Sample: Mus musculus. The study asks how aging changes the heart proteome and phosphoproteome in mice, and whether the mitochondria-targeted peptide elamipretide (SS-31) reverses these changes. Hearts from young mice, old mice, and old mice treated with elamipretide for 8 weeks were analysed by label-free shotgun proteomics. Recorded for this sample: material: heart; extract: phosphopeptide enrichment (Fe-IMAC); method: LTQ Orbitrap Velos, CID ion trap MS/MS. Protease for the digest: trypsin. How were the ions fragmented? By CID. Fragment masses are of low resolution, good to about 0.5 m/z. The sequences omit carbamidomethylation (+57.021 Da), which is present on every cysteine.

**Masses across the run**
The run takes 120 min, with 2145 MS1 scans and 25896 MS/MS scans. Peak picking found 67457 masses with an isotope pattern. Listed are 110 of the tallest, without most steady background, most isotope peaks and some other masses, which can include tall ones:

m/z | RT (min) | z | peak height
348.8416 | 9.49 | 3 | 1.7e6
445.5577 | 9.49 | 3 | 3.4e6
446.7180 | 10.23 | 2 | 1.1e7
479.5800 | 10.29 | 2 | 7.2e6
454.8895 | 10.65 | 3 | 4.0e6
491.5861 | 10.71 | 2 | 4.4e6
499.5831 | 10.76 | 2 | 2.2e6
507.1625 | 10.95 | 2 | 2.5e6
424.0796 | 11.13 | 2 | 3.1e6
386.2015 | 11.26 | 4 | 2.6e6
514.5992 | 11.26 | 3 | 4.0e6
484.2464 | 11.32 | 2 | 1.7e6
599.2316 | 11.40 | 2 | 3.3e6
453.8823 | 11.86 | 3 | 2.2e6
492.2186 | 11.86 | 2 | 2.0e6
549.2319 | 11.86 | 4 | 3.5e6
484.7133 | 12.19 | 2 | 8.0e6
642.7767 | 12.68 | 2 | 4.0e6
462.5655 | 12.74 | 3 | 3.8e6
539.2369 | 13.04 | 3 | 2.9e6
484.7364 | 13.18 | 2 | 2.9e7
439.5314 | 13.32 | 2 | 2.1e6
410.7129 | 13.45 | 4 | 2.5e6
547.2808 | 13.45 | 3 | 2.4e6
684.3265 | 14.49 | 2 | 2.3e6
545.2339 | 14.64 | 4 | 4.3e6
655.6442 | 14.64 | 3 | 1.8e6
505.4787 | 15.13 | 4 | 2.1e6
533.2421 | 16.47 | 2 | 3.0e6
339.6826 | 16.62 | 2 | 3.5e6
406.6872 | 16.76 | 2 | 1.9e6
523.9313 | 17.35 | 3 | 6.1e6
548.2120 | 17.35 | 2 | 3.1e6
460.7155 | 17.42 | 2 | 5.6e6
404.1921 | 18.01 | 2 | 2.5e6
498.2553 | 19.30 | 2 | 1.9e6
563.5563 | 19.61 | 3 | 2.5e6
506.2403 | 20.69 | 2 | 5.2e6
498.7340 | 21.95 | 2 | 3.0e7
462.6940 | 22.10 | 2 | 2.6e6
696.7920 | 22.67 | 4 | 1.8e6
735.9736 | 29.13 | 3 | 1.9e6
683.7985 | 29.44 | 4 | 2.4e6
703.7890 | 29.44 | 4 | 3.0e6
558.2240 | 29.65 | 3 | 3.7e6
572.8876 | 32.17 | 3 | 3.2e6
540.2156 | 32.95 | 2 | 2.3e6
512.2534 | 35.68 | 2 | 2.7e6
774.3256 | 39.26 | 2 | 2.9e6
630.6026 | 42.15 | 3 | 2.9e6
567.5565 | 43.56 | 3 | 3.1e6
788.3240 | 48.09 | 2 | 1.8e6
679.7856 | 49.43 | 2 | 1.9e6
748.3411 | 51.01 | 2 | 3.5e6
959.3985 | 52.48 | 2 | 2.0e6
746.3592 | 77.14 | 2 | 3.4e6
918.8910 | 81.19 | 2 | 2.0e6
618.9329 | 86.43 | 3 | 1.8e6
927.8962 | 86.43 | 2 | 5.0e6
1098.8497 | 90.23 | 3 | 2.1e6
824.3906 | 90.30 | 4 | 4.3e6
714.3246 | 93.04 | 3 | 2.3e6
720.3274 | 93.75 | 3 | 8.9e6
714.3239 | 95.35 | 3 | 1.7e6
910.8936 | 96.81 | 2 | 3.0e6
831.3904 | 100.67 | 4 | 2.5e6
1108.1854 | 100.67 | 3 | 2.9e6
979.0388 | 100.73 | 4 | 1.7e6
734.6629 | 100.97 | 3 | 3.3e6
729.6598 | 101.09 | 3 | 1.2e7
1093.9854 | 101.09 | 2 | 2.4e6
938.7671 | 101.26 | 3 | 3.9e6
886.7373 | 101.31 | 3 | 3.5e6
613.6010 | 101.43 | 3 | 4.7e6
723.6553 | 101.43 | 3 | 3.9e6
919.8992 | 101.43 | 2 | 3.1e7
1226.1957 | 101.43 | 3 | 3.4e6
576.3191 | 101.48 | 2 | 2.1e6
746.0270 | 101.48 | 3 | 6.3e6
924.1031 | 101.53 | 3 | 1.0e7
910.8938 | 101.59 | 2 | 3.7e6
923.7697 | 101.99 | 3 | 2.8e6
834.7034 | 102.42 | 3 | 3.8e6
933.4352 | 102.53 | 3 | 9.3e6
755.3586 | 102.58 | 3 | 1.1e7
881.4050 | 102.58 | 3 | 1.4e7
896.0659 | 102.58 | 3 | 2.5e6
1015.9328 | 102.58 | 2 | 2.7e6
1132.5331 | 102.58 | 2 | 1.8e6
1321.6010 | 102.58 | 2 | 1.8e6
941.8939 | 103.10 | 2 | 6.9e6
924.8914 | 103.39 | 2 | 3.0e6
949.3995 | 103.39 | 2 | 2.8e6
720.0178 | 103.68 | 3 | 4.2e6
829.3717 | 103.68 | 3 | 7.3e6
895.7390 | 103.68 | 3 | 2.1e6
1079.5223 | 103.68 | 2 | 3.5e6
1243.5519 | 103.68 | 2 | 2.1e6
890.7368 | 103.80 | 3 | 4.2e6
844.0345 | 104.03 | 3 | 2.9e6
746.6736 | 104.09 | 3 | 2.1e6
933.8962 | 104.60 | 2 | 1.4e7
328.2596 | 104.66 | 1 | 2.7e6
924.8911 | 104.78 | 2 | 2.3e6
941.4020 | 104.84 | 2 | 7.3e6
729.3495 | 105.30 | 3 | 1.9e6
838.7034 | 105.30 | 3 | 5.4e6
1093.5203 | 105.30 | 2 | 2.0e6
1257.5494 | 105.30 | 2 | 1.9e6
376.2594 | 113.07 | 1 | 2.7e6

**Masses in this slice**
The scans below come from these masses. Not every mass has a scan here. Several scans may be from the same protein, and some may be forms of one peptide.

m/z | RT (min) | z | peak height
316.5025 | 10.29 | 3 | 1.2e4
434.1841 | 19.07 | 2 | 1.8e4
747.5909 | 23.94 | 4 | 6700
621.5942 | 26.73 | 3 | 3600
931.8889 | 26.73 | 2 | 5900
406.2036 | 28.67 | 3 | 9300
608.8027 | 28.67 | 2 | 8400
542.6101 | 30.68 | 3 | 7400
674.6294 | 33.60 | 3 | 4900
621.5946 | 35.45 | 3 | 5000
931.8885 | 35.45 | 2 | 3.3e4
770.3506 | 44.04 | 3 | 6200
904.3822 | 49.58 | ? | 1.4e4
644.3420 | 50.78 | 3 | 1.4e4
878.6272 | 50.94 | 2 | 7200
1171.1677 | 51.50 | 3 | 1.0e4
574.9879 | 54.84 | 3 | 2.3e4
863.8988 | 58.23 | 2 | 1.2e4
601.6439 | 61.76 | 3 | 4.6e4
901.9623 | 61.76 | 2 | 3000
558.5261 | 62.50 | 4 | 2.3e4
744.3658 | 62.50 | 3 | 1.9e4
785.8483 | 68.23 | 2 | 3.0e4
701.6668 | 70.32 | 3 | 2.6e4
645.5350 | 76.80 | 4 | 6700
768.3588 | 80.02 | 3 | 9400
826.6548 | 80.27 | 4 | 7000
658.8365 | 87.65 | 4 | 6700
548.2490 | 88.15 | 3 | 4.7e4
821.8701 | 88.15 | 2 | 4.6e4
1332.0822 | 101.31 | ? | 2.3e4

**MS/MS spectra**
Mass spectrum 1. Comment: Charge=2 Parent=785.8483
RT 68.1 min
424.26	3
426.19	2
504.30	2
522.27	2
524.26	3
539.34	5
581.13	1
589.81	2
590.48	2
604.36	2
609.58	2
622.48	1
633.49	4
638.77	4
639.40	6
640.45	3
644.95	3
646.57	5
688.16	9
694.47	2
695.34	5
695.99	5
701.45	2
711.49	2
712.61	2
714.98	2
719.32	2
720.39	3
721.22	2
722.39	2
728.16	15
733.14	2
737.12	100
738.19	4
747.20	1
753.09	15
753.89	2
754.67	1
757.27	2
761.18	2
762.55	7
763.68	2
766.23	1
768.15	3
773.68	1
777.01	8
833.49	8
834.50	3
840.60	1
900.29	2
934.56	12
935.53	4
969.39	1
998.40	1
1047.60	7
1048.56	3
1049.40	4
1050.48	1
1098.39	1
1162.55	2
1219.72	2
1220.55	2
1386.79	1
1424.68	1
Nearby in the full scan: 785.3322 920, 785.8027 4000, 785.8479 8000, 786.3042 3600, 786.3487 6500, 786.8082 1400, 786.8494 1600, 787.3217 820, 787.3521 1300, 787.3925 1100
Putative IDs:
1. AIS[Phospho]GDLTAEEELDK 0.99
Protein: Voltage-dependent L-type calcium channel subunit alpha (Cacna1c, A0A087WSE7)
Peak labels: {"737.12": "p-H3PO4++", "934.56": "y8", "777.01": "p-H2O++", "833.49": "y7", "762.55": "y6", "1047.60": "y9", "539.34": "b6-H3PO4", "633.49": "y5", "935.53": "y8 iso1", "1049.40": "b10-H2O", "720.39": "b7-H2O", "640.45": "b7-H3PO4", "1048.56": "y9 iso1", "524.26": "b5", "644.95": "y12-H3PO4++", "834.50": "y7 iso1", "1219.72": "y11", "711.49": "b8-H3PO4", "426.19": "b5-H3PO4", "721.22": "b7-H2O iso1", "1220.55": "y11 iso1", "763.68": "y6 iso1", "1050.48": "b10-H2O iso1", "1424.68": "b13"}

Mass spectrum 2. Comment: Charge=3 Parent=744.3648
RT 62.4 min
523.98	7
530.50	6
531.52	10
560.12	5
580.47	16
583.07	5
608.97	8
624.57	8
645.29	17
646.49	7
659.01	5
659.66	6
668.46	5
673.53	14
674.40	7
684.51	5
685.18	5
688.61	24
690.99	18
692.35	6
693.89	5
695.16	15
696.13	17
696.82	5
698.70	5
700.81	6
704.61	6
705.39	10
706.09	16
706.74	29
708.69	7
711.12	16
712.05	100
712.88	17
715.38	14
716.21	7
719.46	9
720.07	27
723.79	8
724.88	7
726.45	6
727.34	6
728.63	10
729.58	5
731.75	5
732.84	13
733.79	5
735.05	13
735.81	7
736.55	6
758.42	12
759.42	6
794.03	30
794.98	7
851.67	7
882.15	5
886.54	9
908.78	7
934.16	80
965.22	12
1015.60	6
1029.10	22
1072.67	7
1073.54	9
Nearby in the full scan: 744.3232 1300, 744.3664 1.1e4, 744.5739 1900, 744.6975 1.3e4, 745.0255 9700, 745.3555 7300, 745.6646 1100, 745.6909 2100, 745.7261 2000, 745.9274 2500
Putative IDs:
1. KKHADS[Phospho]VAELGEQIDNLQR 0.99
Protein: Myosin-6 (Myh6, Q02566) (or a close relative)
Peak labels: {"712.05": "p-H3PO4+++", "794.03": "b14++", "688.61": "b13-H3PO4++", "1029.10": "b18++", "645.29": "y5", "580.47": "b10++ or b5", "673.53": "b12++", "965.22": "b17++", "758.42": "y6", "531.52": "b10-H3PO4++", "886.54": "y7", "608.97": "b11++", "624.57": "b12-H3PO4++", "646.49": "y5 iso1", "1072.67": "y9", "1015.60": "y8", "759.42": "y6 iso1", "560.12": "b11-H3PO4++"}

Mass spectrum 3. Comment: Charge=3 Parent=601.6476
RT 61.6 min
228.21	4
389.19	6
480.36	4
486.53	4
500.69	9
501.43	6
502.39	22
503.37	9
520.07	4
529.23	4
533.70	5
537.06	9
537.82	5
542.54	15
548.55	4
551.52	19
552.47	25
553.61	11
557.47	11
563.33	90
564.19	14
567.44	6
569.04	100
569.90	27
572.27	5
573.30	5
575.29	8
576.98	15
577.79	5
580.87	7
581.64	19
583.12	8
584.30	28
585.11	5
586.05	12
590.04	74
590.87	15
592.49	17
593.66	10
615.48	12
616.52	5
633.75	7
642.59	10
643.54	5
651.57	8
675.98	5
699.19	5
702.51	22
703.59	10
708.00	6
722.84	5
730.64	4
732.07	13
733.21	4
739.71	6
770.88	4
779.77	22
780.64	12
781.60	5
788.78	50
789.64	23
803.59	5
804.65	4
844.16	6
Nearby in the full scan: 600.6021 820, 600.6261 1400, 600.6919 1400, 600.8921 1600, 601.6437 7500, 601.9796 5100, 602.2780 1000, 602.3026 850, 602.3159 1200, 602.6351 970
Putative IDs:
1. VQLLHS[Phospho]QNTSLINQK 0.85
2. another sequence or form 0.15
Protein: Myosin-6 (Myh6, Q02566) (or a close relative)
Peak labels: {"569.04": "p-H3PO4+++", "788.78": "y13++", "502.39": "y4", "702.51": "y6", "551.52": "b9++", "542.54": "b9-H2O++", "732.07": "y12++", "586.05": "b10-H2O++", "615.48": "y5", "642.59": "b11-H2O++", "703.59": "y6 iso1", "503.37": "y4 iso1", "500.69": "b8++", "651.57": "b11++", "708.00": "b12++", "389.19": "y3", "739.71": "y13-H3PO4++", "616.52": "y5 iso1", "228.21": "b2"}

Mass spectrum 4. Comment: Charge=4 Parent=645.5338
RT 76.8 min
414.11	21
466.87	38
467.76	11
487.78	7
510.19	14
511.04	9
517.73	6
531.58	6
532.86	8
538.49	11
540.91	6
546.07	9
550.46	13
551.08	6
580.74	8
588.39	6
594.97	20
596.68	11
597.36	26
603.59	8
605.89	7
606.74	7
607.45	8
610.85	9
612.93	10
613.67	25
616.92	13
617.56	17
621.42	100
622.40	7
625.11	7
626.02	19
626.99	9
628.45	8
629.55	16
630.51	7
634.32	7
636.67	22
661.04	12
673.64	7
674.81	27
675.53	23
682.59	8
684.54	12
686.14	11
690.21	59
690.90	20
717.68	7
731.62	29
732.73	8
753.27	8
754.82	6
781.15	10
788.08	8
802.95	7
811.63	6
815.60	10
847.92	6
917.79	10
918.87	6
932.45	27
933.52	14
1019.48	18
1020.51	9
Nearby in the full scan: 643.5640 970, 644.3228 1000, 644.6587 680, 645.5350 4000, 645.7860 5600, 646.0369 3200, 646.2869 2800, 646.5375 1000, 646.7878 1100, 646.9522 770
Putative IDs:
1. RSTS[Phospho]PHDVDLCLVSPCEFSHR 0.75
2. RS[Phospho]TSPHDVDLCLVSPCEFSHR 0.15
3. RST[Phospho]SPHDVDLCLVSPCEFSHR 0.05
The fragments leave the site open.
Protein: Microtubule-associated protein 1S (Map1s, Q8C052)
Peak labels under the best match: {"621.42": "p-H3PO4++++", "690.21": "y17+++", "466.87": "y7++", "731.62": "b12++", "932.45": "y7", "674.81": "b11++", "594.97": "b10++", "626.02": "b11-H3PO4++", "1019.48": "y8", "933.52": "y7 iso1", "538.49": "b9++", "917.79": "y15++", "781.15": "b13++", "1020.51": "y8 iso1", "546.07": "b10-H3PO4++ or y4", "682.59": "b12-H3PO4++"}

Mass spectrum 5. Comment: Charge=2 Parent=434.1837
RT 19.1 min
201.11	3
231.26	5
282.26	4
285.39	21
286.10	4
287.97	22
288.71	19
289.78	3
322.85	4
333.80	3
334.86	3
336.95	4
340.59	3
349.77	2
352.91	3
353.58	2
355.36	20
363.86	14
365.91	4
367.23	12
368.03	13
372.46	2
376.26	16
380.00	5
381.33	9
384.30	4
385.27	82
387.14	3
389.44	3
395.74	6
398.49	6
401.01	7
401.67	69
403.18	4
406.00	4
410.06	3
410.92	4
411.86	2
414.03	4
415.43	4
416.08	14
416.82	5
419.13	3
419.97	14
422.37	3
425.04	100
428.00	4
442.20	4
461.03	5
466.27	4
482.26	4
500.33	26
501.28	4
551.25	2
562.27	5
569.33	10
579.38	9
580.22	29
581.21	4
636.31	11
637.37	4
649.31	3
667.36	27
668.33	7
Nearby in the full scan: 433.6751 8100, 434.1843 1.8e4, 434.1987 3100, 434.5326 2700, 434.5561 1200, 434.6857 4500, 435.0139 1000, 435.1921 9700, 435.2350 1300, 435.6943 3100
Putative IDs:
1. AES[Phospho]PDLR 0.65
2. another sequence or form 0.35
Protein: Pre-mRNA 3'-end-processing factor FIP1 (Fip1l1, Q9D824), if the peptide is right
Peak labels: {"425.04": "p-H2O++", "385.27": "p-H3PO4++", "580.22": "b5", "667.36": "y5", "500.33": "y4", "285.39": "y5-H3PO4++", "368.03": "b3", "367.23": "b4-H3PO4", "569.33": "y5-H3PO4", "668.33": "y5 iso1", "562.27": "b5-H2O", "581.21": "b5 iso1", "403.18": "y3", "501.28": "y4 iso1", "201.11": "b2", "649.31": "y5-H2O"}

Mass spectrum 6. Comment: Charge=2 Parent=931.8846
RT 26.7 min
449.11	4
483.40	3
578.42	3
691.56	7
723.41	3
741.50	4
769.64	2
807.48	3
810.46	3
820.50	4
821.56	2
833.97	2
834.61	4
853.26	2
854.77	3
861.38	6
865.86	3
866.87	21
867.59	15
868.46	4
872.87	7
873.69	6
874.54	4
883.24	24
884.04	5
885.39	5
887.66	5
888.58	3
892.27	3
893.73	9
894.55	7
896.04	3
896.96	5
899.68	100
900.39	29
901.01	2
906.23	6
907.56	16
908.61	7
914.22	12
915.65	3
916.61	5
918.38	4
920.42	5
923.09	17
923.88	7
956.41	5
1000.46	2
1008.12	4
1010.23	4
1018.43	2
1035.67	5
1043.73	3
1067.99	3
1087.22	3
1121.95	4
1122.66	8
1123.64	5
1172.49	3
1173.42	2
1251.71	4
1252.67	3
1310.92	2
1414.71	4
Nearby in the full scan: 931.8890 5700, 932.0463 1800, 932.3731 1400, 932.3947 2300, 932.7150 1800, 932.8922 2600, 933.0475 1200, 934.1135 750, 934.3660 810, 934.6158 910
Putative IDs:
1. [Gln->pyro-Glu]-QKY[Phospho]EESQSELESSQK 0.99
Protein: Myosin-6 (Myh6, Q02566) (or a close relative)
Peak labels: {"923.09": "p-H2O++", "907.56": "y8", "867.59": "y14-H2O++", "1122.66": "y10", "908.61": "y8 iso1", "691.56": "y6", "1035.67": "y9", "1123.64": "y10 iso1", "956.41": "b7", "1414.71": "b11", "1251.71": "y11", "741.50": "b5", "820.50": "y7", "1252.67": "y11 iso1", "723.41": "b5-H2O", "578.42": "y5", "810.46": "b6-H2O", "1172.49": "b9", "483.40": "b3", "1173.42": "b9 iso1", "821.56": "y7 iso1"}

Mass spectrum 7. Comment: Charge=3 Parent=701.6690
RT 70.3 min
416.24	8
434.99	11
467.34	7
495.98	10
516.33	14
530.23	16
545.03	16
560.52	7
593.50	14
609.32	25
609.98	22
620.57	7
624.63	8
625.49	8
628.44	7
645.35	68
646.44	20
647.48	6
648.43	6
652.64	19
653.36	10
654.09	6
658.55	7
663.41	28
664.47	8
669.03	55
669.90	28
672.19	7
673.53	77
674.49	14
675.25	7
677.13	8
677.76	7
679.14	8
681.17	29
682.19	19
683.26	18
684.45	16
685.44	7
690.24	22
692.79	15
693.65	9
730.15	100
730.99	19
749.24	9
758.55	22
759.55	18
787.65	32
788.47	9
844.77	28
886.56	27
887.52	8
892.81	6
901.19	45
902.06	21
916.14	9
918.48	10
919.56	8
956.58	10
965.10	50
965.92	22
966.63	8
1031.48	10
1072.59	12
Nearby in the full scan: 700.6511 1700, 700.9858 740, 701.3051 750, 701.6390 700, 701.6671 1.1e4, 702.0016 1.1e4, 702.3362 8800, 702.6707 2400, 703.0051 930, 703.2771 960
Compared with scan 2, this peptide measures about 128.09 Da lighter. Recurring here: that scan's y5, y6, y7 and y9. Shifted by that mass, divided by the ion's charge: that scan's b11++ to 545.03 (b10++ here), b12++ to 609.32 (b11++ here), b14++ to 730.15 (b13++ here), b17++ to 901.19 (b16++ here), b18++ to 965.10 (b17++ here).
Putative IDs:
1. KHADS[Phospho]VAELGEQIDNLQR 0.99
Protein: Myosin-6 (Myh6, Q02566) (or a close relative)
Peak labels: {"730.15": "b13++", "673.53": "b12++", "645.35": "y5", "669.03": "p-H3PO4+++", "965.10": "b17++", "901.19": "b16++", "787.65": "b14++", "681.17": "b13-H3PO4++", "844.77": "b15++", "886.56": "y7", "609.32": "b11++", "758.55": "y6", "646.44": "y5 iso1", "530.23": "y4", "545.03": "b10++", "593.50": "y10++", "516.33": "b9++", "1072.59": "y9", "1031.48": "b9", "918.48": "b8", "495.98": "b10-H3PO4++", "916.14": "b17-H3PO4++", "416.24": "y3", "624.63": "b12-H3PO4++", "887.52": "y7 iso1", "620.57": "b6-H3PO4", "628.44": "y5-NH3", "467.34": "b9-H3PO4++", "560.52": "b11-H3PO4++"}

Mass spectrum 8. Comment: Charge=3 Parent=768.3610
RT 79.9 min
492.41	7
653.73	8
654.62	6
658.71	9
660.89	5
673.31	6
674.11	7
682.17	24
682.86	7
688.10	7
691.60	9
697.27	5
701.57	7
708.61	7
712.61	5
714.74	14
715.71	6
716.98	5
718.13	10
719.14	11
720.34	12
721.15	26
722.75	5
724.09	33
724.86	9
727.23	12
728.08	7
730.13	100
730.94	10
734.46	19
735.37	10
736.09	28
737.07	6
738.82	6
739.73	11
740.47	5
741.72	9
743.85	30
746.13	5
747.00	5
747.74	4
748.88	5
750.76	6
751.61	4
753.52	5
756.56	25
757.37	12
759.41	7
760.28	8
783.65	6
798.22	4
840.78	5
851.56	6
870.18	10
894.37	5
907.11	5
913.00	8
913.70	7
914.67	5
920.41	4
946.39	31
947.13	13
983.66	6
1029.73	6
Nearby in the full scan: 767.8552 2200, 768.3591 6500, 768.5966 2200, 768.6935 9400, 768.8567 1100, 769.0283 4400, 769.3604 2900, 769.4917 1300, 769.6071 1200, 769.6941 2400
Putative IDs:
1. GSTS[Phospho]PDLLM[Oxidation]HQGPPDTAEIIK 0.45
2. GS[Phospho]TSPDLLM[Oxidation]HQGPPDTAEIIK 0.10
3. another sequence or form 0.45
The fragments leave the site open.
Protein: Alpha-ketoglutarate dehydrogenase component 4 (Kgd4, Q9CQX8), if the peptide is right
Peak labels under the best match: {"946.39": "y17++", "736.09": "p-H3PO4+++", "727.23": "y13++", "720.34": "b7-H2O or y19+++", "983.66": "y9"}

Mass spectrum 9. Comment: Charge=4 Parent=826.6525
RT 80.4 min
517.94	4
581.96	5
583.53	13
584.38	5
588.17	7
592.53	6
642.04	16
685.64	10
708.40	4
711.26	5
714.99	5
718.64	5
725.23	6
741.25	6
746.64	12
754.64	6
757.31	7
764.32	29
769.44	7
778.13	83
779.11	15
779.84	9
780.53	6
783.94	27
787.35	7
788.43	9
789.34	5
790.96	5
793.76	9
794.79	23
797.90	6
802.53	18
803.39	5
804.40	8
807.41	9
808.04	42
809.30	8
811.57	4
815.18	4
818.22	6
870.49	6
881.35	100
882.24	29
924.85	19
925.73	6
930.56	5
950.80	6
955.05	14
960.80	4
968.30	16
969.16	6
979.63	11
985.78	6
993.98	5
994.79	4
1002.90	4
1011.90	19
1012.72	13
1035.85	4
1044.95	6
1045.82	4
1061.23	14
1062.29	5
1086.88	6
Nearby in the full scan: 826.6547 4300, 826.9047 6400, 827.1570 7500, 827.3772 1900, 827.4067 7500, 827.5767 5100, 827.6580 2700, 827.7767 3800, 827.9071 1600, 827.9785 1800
Putative IDs:
1. TAS[Phospho]PLSTAAATMVSSSPATPSNIPHKPSQSTAK 0.55
2. T[Phospho]ASPLSTAAATMVSSSPATPSNIPHKPSQSTAK 0.15
3. TASPLS[Phospho]TAAATMVSSSPATPSNIPHKPSQSTAK 0.15
4. another sequence or form 0.15
The fragments leave the site open.
Protein: CAP-Gly domain-containing linker protein 1 (Clip1, Q922J3)
Peak labels under the best match: {"881.35": "y17++", "924.85": "y18++", "802.53": "p-H3PO4++++", "968.30": "y19++", "1061.23": "y21++", "746.64": "y14++", "807.41": "b18-H3PO4++", "809.30": "b8"}

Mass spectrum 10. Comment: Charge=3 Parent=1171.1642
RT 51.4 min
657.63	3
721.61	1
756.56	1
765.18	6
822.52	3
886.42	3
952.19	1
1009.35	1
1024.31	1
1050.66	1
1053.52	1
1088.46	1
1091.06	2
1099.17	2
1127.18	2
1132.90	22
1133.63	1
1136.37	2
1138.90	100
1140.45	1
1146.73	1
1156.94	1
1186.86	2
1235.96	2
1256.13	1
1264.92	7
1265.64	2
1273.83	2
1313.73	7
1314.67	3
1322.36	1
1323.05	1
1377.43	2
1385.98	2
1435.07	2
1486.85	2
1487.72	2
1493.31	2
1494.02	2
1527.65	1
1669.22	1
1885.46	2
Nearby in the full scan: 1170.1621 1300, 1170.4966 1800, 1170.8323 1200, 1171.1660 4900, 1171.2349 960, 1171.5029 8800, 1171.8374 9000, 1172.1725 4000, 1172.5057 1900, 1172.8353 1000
Putative IDs:
1. [Gln->pyro-Glu]-QKSDAEEDGVTGS[Phospho]QDEEDSKPKAEEDEILNR 0.75
2. [Gln->pyro-Glu]-QKSDAEEDGVT[Phospho]GSQDEEDSKPKAEEDEILNR 0.20
The fragments leave the site open.
Protein: Calnexin (Canx, P35564)
Peak labels under the best match: {"1138.90": "p-H3PO4+++", "1264.92": "y23-H3PO4++", "765.18": "y13++", "886.42": "b8", "657.63": "y11++", "822.52": "y14++", "1385.98": "b26-H3PO4++"}

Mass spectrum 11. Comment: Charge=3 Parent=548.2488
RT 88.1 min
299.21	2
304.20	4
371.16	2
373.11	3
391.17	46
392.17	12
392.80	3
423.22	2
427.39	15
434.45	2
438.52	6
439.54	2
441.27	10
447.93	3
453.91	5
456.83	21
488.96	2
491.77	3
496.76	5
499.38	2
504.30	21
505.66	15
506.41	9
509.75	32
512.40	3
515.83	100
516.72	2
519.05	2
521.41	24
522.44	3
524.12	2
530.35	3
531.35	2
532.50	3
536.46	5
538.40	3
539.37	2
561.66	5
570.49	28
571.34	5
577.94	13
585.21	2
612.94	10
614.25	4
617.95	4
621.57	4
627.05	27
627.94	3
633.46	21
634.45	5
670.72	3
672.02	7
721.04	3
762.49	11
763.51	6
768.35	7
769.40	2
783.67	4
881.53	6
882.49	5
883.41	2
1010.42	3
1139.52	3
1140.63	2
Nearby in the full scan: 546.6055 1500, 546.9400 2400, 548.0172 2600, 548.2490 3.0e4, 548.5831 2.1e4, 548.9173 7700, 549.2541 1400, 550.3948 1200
Putative IDs:
1. SDLS[Phospho]RELEEISER 0.85
2. S[Phospho]DLSRELEEISER 0.15
The fragments leave the site open.
Protein: Myosin-6 (Myh6, Q02566) (or a close relative)
Peak labels under the best match: {"515.83": "p-H3PO4+++", "391.17": "y3", "570.49": "b9++", "627.05": "b10++", "521.41": "b9-H3PO4++", "456.83": "b8-H3PO4++", "504.30": "y4", "633.46": "y5", "505.66": "b8++", "577.94": "b10-H3PO4++", "392.17": "y3 iso1", "762.49": "y6", "441.27": "b7++", "768.35": "b6", "672.02": "y11-H3PO4++", "881.53": "b7", "438.52": "y7++", "763.51": "y6 iso1", "634.45": "y5 iso1", "621.57": "b11-H3PO4++", "304.20": "y2", "1010.42": "b8", "1139.52": "b9", "721.04": "y11++", "769.40": "b6 iso1", "1140.63": "b9 iso1"}

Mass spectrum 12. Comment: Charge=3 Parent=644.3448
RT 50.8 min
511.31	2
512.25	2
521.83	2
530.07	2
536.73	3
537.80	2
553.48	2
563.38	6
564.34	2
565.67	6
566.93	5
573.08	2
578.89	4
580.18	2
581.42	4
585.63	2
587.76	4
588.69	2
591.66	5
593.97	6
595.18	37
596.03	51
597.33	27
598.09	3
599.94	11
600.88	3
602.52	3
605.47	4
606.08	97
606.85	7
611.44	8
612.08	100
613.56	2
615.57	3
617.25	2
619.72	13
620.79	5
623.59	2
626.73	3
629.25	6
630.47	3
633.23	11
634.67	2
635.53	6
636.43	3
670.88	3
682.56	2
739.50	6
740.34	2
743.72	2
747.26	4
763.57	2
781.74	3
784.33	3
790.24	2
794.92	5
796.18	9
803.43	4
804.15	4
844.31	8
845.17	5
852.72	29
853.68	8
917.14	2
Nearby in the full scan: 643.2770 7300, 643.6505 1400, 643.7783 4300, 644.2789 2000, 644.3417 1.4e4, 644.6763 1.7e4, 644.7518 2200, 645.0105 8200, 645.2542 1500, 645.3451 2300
Putative IDs:
1. VQLLHSQNTS[Phospho]LINQKK 0.70
2. VQLLHS[Phospho]QNTSLINQKK 0.15
3. VQLLHSQNT[Phospho]SLINQKK 0.10
The fragments leave the site open.
Protein: Myosin-6 (Myh6, Q02566) (or a close relative)
Peak labels under the best match: {"612.08": "p-H3PO4+++", "596.03": "b15+++", "595.18": "b10++", "852.72": "y14++", "796.18": "y13++", "611.44": "y15+++", "844.31": "b15-H3PO4++", "602.52": "b11-H3PO4++"}

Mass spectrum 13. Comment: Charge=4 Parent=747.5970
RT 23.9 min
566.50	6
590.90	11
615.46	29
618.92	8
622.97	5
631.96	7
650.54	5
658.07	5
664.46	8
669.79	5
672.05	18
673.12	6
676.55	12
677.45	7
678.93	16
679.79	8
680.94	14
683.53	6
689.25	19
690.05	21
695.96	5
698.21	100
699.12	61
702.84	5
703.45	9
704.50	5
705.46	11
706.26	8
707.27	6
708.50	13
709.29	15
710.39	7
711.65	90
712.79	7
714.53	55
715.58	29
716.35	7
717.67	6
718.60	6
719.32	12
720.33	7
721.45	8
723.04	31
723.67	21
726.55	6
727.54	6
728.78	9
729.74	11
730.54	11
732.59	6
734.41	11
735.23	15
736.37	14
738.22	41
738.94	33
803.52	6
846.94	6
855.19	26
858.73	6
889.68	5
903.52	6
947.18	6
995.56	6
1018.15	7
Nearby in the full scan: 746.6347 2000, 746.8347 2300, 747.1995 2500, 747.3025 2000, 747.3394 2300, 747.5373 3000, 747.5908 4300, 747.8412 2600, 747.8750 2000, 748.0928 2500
Putative IDs: no confident match

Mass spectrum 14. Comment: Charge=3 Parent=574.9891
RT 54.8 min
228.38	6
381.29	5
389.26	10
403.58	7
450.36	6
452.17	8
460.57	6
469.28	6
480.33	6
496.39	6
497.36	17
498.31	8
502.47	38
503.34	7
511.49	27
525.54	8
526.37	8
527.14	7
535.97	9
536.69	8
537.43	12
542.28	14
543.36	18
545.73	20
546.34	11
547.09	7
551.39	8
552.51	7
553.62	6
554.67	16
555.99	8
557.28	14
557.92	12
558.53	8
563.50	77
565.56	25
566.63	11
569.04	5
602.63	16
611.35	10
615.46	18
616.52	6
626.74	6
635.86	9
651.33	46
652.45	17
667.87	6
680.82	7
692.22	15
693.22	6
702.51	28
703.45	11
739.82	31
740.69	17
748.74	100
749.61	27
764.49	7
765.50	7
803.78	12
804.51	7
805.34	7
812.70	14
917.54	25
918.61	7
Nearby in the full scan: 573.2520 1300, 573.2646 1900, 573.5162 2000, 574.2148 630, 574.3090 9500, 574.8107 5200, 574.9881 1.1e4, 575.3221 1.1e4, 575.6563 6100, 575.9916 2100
Relative to scan 3, the neutral mass is about 79.98 Da lighter. Recurring here: that scan's y3, y4, y5 and y6. Shifted by that mass, divided by the ion's charge: that scan's b9++ to 511.49, b11++ to 611.35, b12++ to 667.87, y12++ to 692.22, y13++ to 748.74.
Putative IDs:
1. VQLLHSQNTSLINQK 0.99
Protein: Myosin-6 (Myh6, Q02566) (or a close relative)
Peak labels: {"748.74": "y13++", "563.50": "a5", "502.47": "y4", "702.51": "y6", "511.49": "b9++", "917.54": "y8", "615.46": "y5", "602.63": "b11-H2O++", "692.22": "y12++", "542.28": "y14+++", "812.70": "y14++", "557.92": "y10-H2O++", "703.45": "y6 iso1", "389.26": "y3", "611.35": "b11++", "503.34": "y4 iso1", "918.61": "y8 iso1", "616.52": "y5 iso1", "667.87": "b12++", "450.36": "y8-H2O++"}

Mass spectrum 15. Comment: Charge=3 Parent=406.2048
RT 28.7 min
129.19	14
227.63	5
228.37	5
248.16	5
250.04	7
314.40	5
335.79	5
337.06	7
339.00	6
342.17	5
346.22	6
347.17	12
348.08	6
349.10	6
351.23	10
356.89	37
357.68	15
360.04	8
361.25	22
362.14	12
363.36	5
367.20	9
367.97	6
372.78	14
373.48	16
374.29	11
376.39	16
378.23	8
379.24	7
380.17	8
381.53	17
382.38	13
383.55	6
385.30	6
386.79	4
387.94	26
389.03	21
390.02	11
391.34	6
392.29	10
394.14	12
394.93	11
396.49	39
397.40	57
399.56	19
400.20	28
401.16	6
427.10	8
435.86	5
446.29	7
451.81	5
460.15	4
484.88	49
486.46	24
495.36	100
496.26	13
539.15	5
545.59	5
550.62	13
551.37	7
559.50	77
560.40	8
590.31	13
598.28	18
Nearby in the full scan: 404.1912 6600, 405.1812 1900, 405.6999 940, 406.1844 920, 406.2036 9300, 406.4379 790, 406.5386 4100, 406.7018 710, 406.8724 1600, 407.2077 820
Putative IDs:
1. VKVGNEY[Phospho]VTK 0.95
Protein: Myosin-6 (Myh6, Q02566) (or a close relative)
Peak labels: {"495.36": "y8++", "559.50": "y9++", "129.19": "y1-H2O", "590.31": "y4", "347.17": "y3", "435.86": "b7++", "248.16": "y2"}

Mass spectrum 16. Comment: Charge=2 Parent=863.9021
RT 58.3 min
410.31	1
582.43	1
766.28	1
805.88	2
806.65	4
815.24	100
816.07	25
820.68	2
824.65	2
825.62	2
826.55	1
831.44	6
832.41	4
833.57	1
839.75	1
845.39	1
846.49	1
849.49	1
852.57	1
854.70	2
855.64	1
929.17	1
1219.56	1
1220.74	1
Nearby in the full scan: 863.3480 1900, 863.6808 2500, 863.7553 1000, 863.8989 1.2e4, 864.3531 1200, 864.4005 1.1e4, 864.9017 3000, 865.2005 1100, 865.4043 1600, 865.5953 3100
Putative IDs:
1. RAIS[Phospho]GDLTAEEELDK 0.60
2. another sequence or form 0.40
Protein: Voltage-dependent L-type calcium channel subunit alpha (Cacna1c, A0A087WSE7), if the peptide is right
Peak labels: {"815.24": "p-H3PO4++", "854.70": "p-H2O++", "410.31": "b4-H3PO4", "582.43": "b6-H3PO4"}

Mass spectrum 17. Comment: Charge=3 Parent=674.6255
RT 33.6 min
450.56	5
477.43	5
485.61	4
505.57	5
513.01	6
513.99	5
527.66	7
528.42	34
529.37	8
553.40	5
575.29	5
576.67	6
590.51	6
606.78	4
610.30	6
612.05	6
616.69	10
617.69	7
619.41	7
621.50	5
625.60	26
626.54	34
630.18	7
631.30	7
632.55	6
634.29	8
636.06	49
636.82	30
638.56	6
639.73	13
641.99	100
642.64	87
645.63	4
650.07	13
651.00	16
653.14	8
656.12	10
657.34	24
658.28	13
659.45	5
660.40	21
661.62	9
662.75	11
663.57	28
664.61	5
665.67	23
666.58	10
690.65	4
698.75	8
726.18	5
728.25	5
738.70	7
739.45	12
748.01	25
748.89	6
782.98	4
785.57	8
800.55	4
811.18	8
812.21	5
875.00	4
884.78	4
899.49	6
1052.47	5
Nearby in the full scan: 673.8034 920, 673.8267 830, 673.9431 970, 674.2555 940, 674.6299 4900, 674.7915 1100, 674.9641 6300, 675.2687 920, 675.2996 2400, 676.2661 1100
Putative IDs:
1. SWKGDDS[Phospho]PVANGAEPAGQR 0.75
2. S[Phospho]WKGDDSPVANGAEPAGQR 0.15
The fragments leave the site open.
Protein: Epsin-3 (Epn3, Q91W69)
Peak labels under the best match: {"641.99": "p-H3PO4+++", "528.42": "y5", "748.01": "b14++", "657.34": "y6", "658.28": "y6 iso1", "785.57": "y8", "634.29": "b13-H3PO4++", "529.37": "y5 iso1", "619.41": "b11++", "899.49": "y9", "1052.47": "b9"}

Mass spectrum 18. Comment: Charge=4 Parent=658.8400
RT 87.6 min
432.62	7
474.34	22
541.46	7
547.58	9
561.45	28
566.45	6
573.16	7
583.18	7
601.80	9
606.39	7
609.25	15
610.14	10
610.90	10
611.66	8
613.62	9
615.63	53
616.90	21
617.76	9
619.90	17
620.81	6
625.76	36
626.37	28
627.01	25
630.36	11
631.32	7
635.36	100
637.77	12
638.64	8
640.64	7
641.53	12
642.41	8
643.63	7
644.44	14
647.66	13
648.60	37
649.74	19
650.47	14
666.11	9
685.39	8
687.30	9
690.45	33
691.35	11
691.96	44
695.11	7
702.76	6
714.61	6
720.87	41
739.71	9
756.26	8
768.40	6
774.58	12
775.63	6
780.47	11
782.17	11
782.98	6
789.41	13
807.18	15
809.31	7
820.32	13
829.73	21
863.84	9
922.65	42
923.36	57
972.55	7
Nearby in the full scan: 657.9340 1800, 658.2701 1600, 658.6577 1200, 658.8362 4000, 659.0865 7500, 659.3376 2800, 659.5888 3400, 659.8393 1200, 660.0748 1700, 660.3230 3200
Putative IDs:
1. LKDRLPSIVVEPT[Phospho]EGEVESGELR 0.65
2. LKDRLPS[Phospho]IVVEPTEGEVESGELR 0.35
The fragments leave the site open.
Protein: Protein LBH (Lbh, Q9CX60)
Peak labels under the best match: {"923.36": "b17-H3PO4++ or b8", "615.63": "b16+++", "691.96": "y12++", "922.65": "b16++", "648.60": "b17+++", "625.76": "b11++", "690.45": "y6", "561.45": "y5 or b10++", "474.34": "y4", "829.73": "b14++", "789.41": "y7", "691.35": "y6 iso1", "780.47": "b14-H3PO4++", "809.31": "b15-H3PO4++"}

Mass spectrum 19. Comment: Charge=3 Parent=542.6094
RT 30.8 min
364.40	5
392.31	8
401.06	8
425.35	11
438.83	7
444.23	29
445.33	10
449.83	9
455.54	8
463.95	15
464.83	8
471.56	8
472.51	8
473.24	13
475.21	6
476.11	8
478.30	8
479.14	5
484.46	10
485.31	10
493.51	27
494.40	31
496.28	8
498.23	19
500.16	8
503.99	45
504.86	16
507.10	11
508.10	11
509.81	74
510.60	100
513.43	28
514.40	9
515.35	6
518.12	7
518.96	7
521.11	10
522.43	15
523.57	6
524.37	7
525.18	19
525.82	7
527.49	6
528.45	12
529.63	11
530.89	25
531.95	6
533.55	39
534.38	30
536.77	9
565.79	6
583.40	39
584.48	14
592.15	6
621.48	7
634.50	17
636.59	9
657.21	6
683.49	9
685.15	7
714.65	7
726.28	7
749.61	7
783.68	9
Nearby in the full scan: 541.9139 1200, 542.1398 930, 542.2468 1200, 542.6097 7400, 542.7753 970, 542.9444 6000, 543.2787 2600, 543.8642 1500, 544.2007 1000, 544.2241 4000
Putative IDs:
1. KKGSS[Phospho]FQTVSALHR 0.55
2. KKGS[Phospho]SFQTVSALHR 0.35
The fragments leave the site open.
Protein: Myosin-6 (Myh6, Q02566) (or a close relative)
Peak labels under the best match: {"509.81": "p-H3PO4+++", "583.40": "y5", "522.43": "b9++", "584.48": "y5 iso1", "425.35": "y3", "536.77": "p-H2O+++", "478.30": "y4-H2O", "496.28": "y4", "392.31": "y7++", "749.61": "y13++", "565.79": "b10++"}

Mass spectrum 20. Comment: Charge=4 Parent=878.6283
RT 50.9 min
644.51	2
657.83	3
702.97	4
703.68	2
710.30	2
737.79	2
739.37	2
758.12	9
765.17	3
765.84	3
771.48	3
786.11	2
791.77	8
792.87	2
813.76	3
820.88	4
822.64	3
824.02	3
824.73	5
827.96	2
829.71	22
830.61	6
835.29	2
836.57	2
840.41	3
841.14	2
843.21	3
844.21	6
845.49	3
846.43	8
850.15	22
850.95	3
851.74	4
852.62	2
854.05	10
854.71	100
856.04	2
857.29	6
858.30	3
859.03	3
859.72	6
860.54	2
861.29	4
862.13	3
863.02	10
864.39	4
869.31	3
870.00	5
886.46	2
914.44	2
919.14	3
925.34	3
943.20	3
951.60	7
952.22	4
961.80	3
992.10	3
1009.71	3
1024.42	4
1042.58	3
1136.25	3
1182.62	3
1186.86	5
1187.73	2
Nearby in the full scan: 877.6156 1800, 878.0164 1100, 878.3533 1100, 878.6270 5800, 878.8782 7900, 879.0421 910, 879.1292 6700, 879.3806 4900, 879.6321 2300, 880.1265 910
Putative IDs:
1. [Gln->pyro-Glu]-QKSDAEEDGVTGS[Phospho]QDEEDSKPKAEEDEILNR 0.35
2. [Gln->pyro-Glu]-QKSDAEEDGVTGSQDEEDS[Phospho]KPKAEEDEILNR 0.30
3. [Gln->pyro-Glu]-QKSDAEEDGVT[Phospho]GSQDEEDSKPKAEEDEILNR 0.15
4. another sequence or form 0.20
The fragments leave the site open.
Protein: Calnexin (Canx, P35564)
Peak labels under the best match: {"854.05": "p-H3PO4++++"}

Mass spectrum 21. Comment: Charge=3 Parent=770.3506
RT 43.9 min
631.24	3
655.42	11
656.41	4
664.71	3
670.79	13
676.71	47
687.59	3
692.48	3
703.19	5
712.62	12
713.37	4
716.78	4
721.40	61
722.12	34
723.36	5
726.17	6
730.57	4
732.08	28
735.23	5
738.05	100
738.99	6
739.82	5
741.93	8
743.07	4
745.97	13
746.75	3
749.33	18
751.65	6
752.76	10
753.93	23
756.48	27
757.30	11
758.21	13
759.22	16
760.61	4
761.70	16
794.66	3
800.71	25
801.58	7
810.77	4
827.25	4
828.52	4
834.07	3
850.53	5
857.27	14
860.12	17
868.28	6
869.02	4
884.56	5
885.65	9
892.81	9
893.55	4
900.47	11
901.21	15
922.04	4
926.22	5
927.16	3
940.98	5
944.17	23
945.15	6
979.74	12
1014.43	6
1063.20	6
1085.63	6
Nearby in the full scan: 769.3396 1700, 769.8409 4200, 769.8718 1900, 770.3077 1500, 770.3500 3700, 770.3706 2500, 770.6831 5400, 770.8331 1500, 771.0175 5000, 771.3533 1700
Putative IDs:
1. S[Phospho]PSASSLSSM[Oxidation]SSVASSVSSKPSR 0.75
2. SPS[Phospho]ASSLSSM[Oxidation]SSVASSVSSKPSR 0.10
3. another sequence or form 0.15
The fragments leave the site open.
Protein: CAP-Gly domain-containing linker protein 1 (Clip1, Q922J3)
Peak labels under the best match: {"738.05": "p-H3PO4+++", "732.08": "b15++", "800.71": "y16++", "944.17": "y19++", "857.27": "y17++", "979.74": "y20++", "900.47": "y18++"}

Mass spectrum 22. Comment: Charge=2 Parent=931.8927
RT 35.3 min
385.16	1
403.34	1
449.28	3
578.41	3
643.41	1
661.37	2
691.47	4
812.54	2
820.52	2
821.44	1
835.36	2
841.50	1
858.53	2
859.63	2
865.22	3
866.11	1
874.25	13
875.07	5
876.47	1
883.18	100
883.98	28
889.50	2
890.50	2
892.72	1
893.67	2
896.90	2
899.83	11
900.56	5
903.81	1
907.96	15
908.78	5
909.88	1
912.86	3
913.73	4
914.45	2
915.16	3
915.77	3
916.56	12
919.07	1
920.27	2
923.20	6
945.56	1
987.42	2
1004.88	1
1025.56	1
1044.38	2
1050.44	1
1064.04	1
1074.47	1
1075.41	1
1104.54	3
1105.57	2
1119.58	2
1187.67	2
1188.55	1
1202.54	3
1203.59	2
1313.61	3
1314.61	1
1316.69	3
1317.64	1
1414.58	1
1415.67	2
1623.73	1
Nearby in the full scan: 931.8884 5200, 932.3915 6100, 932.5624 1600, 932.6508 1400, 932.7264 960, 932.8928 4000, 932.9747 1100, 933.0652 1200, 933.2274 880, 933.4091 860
Putative IDs:
1. [Gln->pyro-Glu]-QKYEESQS[Phospho]ELESSQK 0.95
2. [Gln->pyro-Glu]-QKYEES[Phospho]QSELESSQK 0.05
The fragments leave the site open.
Protein: Myosin-6 (Myh6, Q02566) (or a close relative)
Peak labels under the best match: {"883.18": "p-H3PO4++", "691.47": "y6", "1202.54": "y10", "449.28": "y4", "1104.54": "y10-H3PO4", "1316.69": "b11-H3PO4", "578.41": "y5", "1313.61": "y11-H2O", "812.54": "y13++", "889.50": "y8-H3PO4", "1203.59": "y10 iso1", "661.37": "b5", "1187.67": "b10-H3PO4", "1105.57": "y10-H3PO4 iso1", "1317.64": "b11-H3PO4 iso1", "1074.47": "b9-H3PO4", "1188.55": "b10-H3PO4 iso1"}

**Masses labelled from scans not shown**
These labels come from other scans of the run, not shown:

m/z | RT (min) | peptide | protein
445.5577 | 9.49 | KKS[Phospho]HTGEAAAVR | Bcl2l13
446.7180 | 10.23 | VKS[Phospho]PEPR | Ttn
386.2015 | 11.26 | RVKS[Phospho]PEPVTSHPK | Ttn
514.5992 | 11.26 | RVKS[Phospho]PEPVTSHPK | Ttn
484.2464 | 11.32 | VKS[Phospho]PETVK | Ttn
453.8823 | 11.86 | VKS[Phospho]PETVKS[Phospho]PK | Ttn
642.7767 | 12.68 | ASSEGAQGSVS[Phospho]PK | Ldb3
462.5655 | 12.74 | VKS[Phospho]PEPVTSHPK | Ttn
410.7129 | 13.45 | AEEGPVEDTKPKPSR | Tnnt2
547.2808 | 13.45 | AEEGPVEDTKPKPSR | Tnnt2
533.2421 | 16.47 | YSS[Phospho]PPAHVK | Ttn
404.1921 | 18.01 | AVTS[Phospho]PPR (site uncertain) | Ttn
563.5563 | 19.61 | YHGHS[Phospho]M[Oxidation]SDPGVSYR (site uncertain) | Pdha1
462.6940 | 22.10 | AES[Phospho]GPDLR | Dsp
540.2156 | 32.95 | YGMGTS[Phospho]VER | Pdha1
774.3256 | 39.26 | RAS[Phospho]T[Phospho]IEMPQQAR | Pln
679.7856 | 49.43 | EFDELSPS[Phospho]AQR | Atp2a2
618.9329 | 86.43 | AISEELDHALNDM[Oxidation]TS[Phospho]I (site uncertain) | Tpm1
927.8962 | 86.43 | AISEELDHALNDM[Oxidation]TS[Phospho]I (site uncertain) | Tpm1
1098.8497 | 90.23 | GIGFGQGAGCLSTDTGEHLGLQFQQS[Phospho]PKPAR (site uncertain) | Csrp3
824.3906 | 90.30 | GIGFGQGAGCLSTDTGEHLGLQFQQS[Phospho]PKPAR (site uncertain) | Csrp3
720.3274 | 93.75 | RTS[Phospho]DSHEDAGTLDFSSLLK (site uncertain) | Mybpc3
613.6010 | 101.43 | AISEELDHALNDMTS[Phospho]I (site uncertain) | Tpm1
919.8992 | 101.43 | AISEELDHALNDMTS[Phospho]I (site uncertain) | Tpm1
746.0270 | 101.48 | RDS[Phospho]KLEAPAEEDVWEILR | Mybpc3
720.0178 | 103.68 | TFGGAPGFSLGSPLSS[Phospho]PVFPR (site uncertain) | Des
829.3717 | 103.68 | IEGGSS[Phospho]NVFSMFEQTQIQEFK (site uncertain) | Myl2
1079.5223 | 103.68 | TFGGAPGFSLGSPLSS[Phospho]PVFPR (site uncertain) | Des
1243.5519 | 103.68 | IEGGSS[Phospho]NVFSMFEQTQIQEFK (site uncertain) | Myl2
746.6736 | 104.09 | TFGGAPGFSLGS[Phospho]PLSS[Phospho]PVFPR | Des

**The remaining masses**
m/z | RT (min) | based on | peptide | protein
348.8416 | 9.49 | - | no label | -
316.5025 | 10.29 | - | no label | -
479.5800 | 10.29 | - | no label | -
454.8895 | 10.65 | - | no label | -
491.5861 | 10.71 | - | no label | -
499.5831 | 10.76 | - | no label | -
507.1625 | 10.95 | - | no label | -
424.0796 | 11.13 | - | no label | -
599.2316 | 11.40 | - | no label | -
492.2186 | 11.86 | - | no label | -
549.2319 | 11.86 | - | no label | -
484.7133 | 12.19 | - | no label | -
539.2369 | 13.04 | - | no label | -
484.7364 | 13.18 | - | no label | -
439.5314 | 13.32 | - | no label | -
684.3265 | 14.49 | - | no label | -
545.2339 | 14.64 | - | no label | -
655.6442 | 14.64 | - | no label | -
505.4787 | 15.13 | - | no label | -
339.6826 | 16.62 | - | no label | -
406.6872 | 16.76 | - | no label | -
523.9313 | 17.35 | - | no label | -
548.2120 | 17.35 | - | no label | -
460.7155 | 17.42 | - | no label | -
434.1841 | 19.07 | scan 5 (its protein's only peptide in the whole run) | AES[Phospho]PDLR (uncertain) | Fip1l1, if the peptide is right (rests on one peptide)
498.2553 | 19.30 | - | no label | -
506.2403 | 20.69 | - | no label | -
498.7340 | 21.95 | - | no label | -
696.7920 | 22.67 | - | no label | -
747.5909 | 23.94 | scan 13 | no label | -
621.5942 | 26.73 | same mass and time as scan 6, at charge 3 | [Gln->pyro-Glu]-QKY[Phospho]EESQSELESSQK | Myh6 (or a close relative)
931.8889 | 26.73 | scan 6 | [Gln->pyro-Glu]-QKY[Phospho]EESQSELESSQK | Myh6 (or a close relative)
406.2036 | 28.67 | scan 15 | VKVGNEY[Phospho]VTK | Myh6 (or a close relative)
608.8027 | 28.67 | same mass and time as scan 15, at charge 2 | VKVGNEY[Phospho]VTK | Myh6 (or a close relative)
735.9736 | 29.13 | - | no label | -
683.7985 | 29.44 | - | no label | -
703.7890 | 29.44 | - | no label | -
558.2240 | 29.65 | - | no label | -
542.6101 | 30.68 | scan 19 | KKGSS[Phospho]FQTVSALHR (site uncertain) | Myh6 (or a close relative)
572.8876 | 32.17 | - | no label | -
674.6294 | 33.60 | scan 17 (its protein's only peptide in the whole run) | SWKGDDS[Phospho]PVANGAEPAGQR (site uncertain) | Epn3 (rests on one peptide)
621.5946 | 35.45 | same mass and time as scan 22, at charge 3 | [Gln->pyro-Glu]-QKYEESQS[Phospho]ELESSQK (site uncertain) | Myh6 (or a close relative)
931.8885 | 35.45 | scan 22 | [Gln->pyro-Glu]-QKYEESQS[Phospho]ELESSQK (site uncertain) | Myh6 (or a close relative)
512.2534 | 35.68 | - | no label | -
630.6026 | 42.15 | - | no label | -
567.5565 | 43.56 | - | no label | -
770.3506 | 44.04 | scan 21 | S[Phospho]PSASSLSSM[Oxidation]SSVASSVSSKPSR (site uncertain) | Clip1
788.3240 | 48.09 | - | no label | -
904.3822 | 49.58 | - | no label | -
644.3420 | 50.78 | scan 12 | VQLLHSQNTS[Phospho]LINQKK (site uncertain) | Myh6 (or a close relative)
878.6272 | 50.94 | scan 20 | [Gln->pyro-Glu]-QKSDAEEDGVTGS[Phospho]QDEEDSKPKAEEDEILNR (site uncertain) | Canx
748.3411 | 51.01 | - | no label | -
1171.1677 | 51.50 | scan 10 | [Gln->pyro-Glu]-QKSDAEEDGVTGS[Phospho]QDEEDSKPKAEEDEILNR (site uncertain) | Canx
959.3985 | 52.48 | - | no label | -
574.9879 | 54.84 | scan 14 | VQLLHSQNTSLINQK | Myh6 (or a close relative)
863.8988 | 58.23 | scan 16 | RAIS[Phospho]GDLTAEEELDK (uncertain) | Cacna1c, if the peptide is right
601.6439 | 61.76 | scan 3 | VQLLHS[Phospho]QNTSLINQK | Myh6 (or a close relative)
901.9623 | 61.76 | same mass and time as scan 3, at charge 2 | VQLLHS[Phospho]QNTSLINQK | Myh6 (or a close relative)
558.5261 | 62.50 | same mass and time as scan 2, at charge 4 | KKHADS[Phospho]VAELGEQIDNLQR | Myh6 (or a close relative)
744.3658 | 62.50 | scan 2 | KKHADS[Phospho]VAELGEQIDNLQR | Myh6 (or a close relative)
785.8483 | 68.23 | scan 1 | AIS[Phospho]GDLTAEEELDK | Cacna1c
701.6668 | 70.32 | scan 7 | KHADS[Phospho]VAELGEQIDNLQR | Myh6 (or a close relative)
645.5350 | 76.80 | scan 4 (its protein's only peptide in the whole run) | RSTS[Phospho]PHDVDLCLVSPCEFSHR (site uncertain) | Map1s (rests on one peptide)
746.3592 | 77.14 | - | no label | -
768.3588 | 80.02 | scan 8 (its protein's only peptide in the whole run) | GSTS[Phospho]PDLLM[Oxidation]HQGPPDTAEIIK (only a guess) | Kgd4, if the peptide is right (rests on one peptide)
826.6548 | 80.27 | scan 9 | TAS[Phospho]PLSTAAATMVSSSPATPSNIPHKPSQSTAK (site uncertain) | Clip1
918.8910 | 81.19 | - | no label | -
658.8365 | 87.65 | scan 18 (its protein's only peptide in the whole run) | LKDRLPSIVVEPT[Phospho]EGEVESGELR (site uncertain) | Lbh (rests on one peptide)
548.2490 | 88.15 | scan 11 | SDLS[Phospho]RELEEISER (site uncertain) | Myh6 (or a close relative)
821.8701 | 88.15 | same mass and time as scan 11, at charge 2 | SDLS[Phospho]RELEEISER (site uncertain) | Myh6 (or a close relative)
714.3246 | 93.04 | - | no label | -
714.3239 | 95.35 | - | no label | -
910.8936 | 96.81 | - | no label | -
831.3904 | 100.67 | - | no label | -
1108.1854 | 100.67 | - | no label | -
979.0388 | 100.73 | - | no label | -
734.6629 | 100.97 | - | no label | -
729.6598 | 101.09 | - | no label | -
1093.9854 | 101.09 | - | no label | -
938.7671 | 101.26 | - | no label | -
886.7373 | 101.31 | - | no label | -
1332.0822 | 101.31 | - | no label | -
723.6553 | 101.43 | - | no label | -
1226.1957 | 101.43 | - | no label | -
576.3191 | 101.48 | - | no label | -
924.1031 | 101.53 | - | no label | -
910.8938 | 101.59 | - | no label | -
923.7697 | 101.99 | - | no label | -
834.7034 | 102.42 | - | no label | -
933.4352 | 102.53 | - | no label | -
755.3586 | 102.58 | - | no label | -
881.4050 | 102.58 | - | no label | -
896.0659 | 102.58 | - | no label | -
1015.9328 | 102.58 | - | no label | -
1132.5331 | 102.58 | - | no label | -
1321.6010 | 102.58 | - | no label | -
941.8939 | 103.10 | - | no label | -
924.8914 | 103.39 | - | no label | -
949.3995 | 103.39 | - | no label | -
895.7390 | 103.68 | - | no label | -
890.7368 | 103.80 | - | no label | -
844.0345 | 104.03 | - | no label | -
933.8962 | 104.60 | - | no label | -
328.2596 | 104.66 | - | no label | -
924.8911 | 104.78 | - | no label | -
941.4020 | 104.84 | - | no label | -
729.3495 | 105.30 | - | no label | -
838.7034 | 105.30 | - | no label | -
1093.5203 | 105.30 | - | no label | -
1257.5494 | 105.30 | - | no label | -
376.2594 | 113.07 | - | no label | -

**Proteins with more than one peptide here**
- Scans 2, 3, 6, 7, 11, 12, 14, 15, 19 and 22: 8 peptides of Myosin-6 (Myh6, Q02566). These scans cover residues 405-414, 641-654, 1139-1151, 1196-1214, 1460-1474 and 1715-1730 of its 1938 residues. Each could also come from a close relative.
- Scans 9 and 21: 2 peptides of CAP-Gly domain-containing linker protein 1 (Clip1, Q922J3). These scans cover residues 144-176 and 309-331 of its 1391 residues.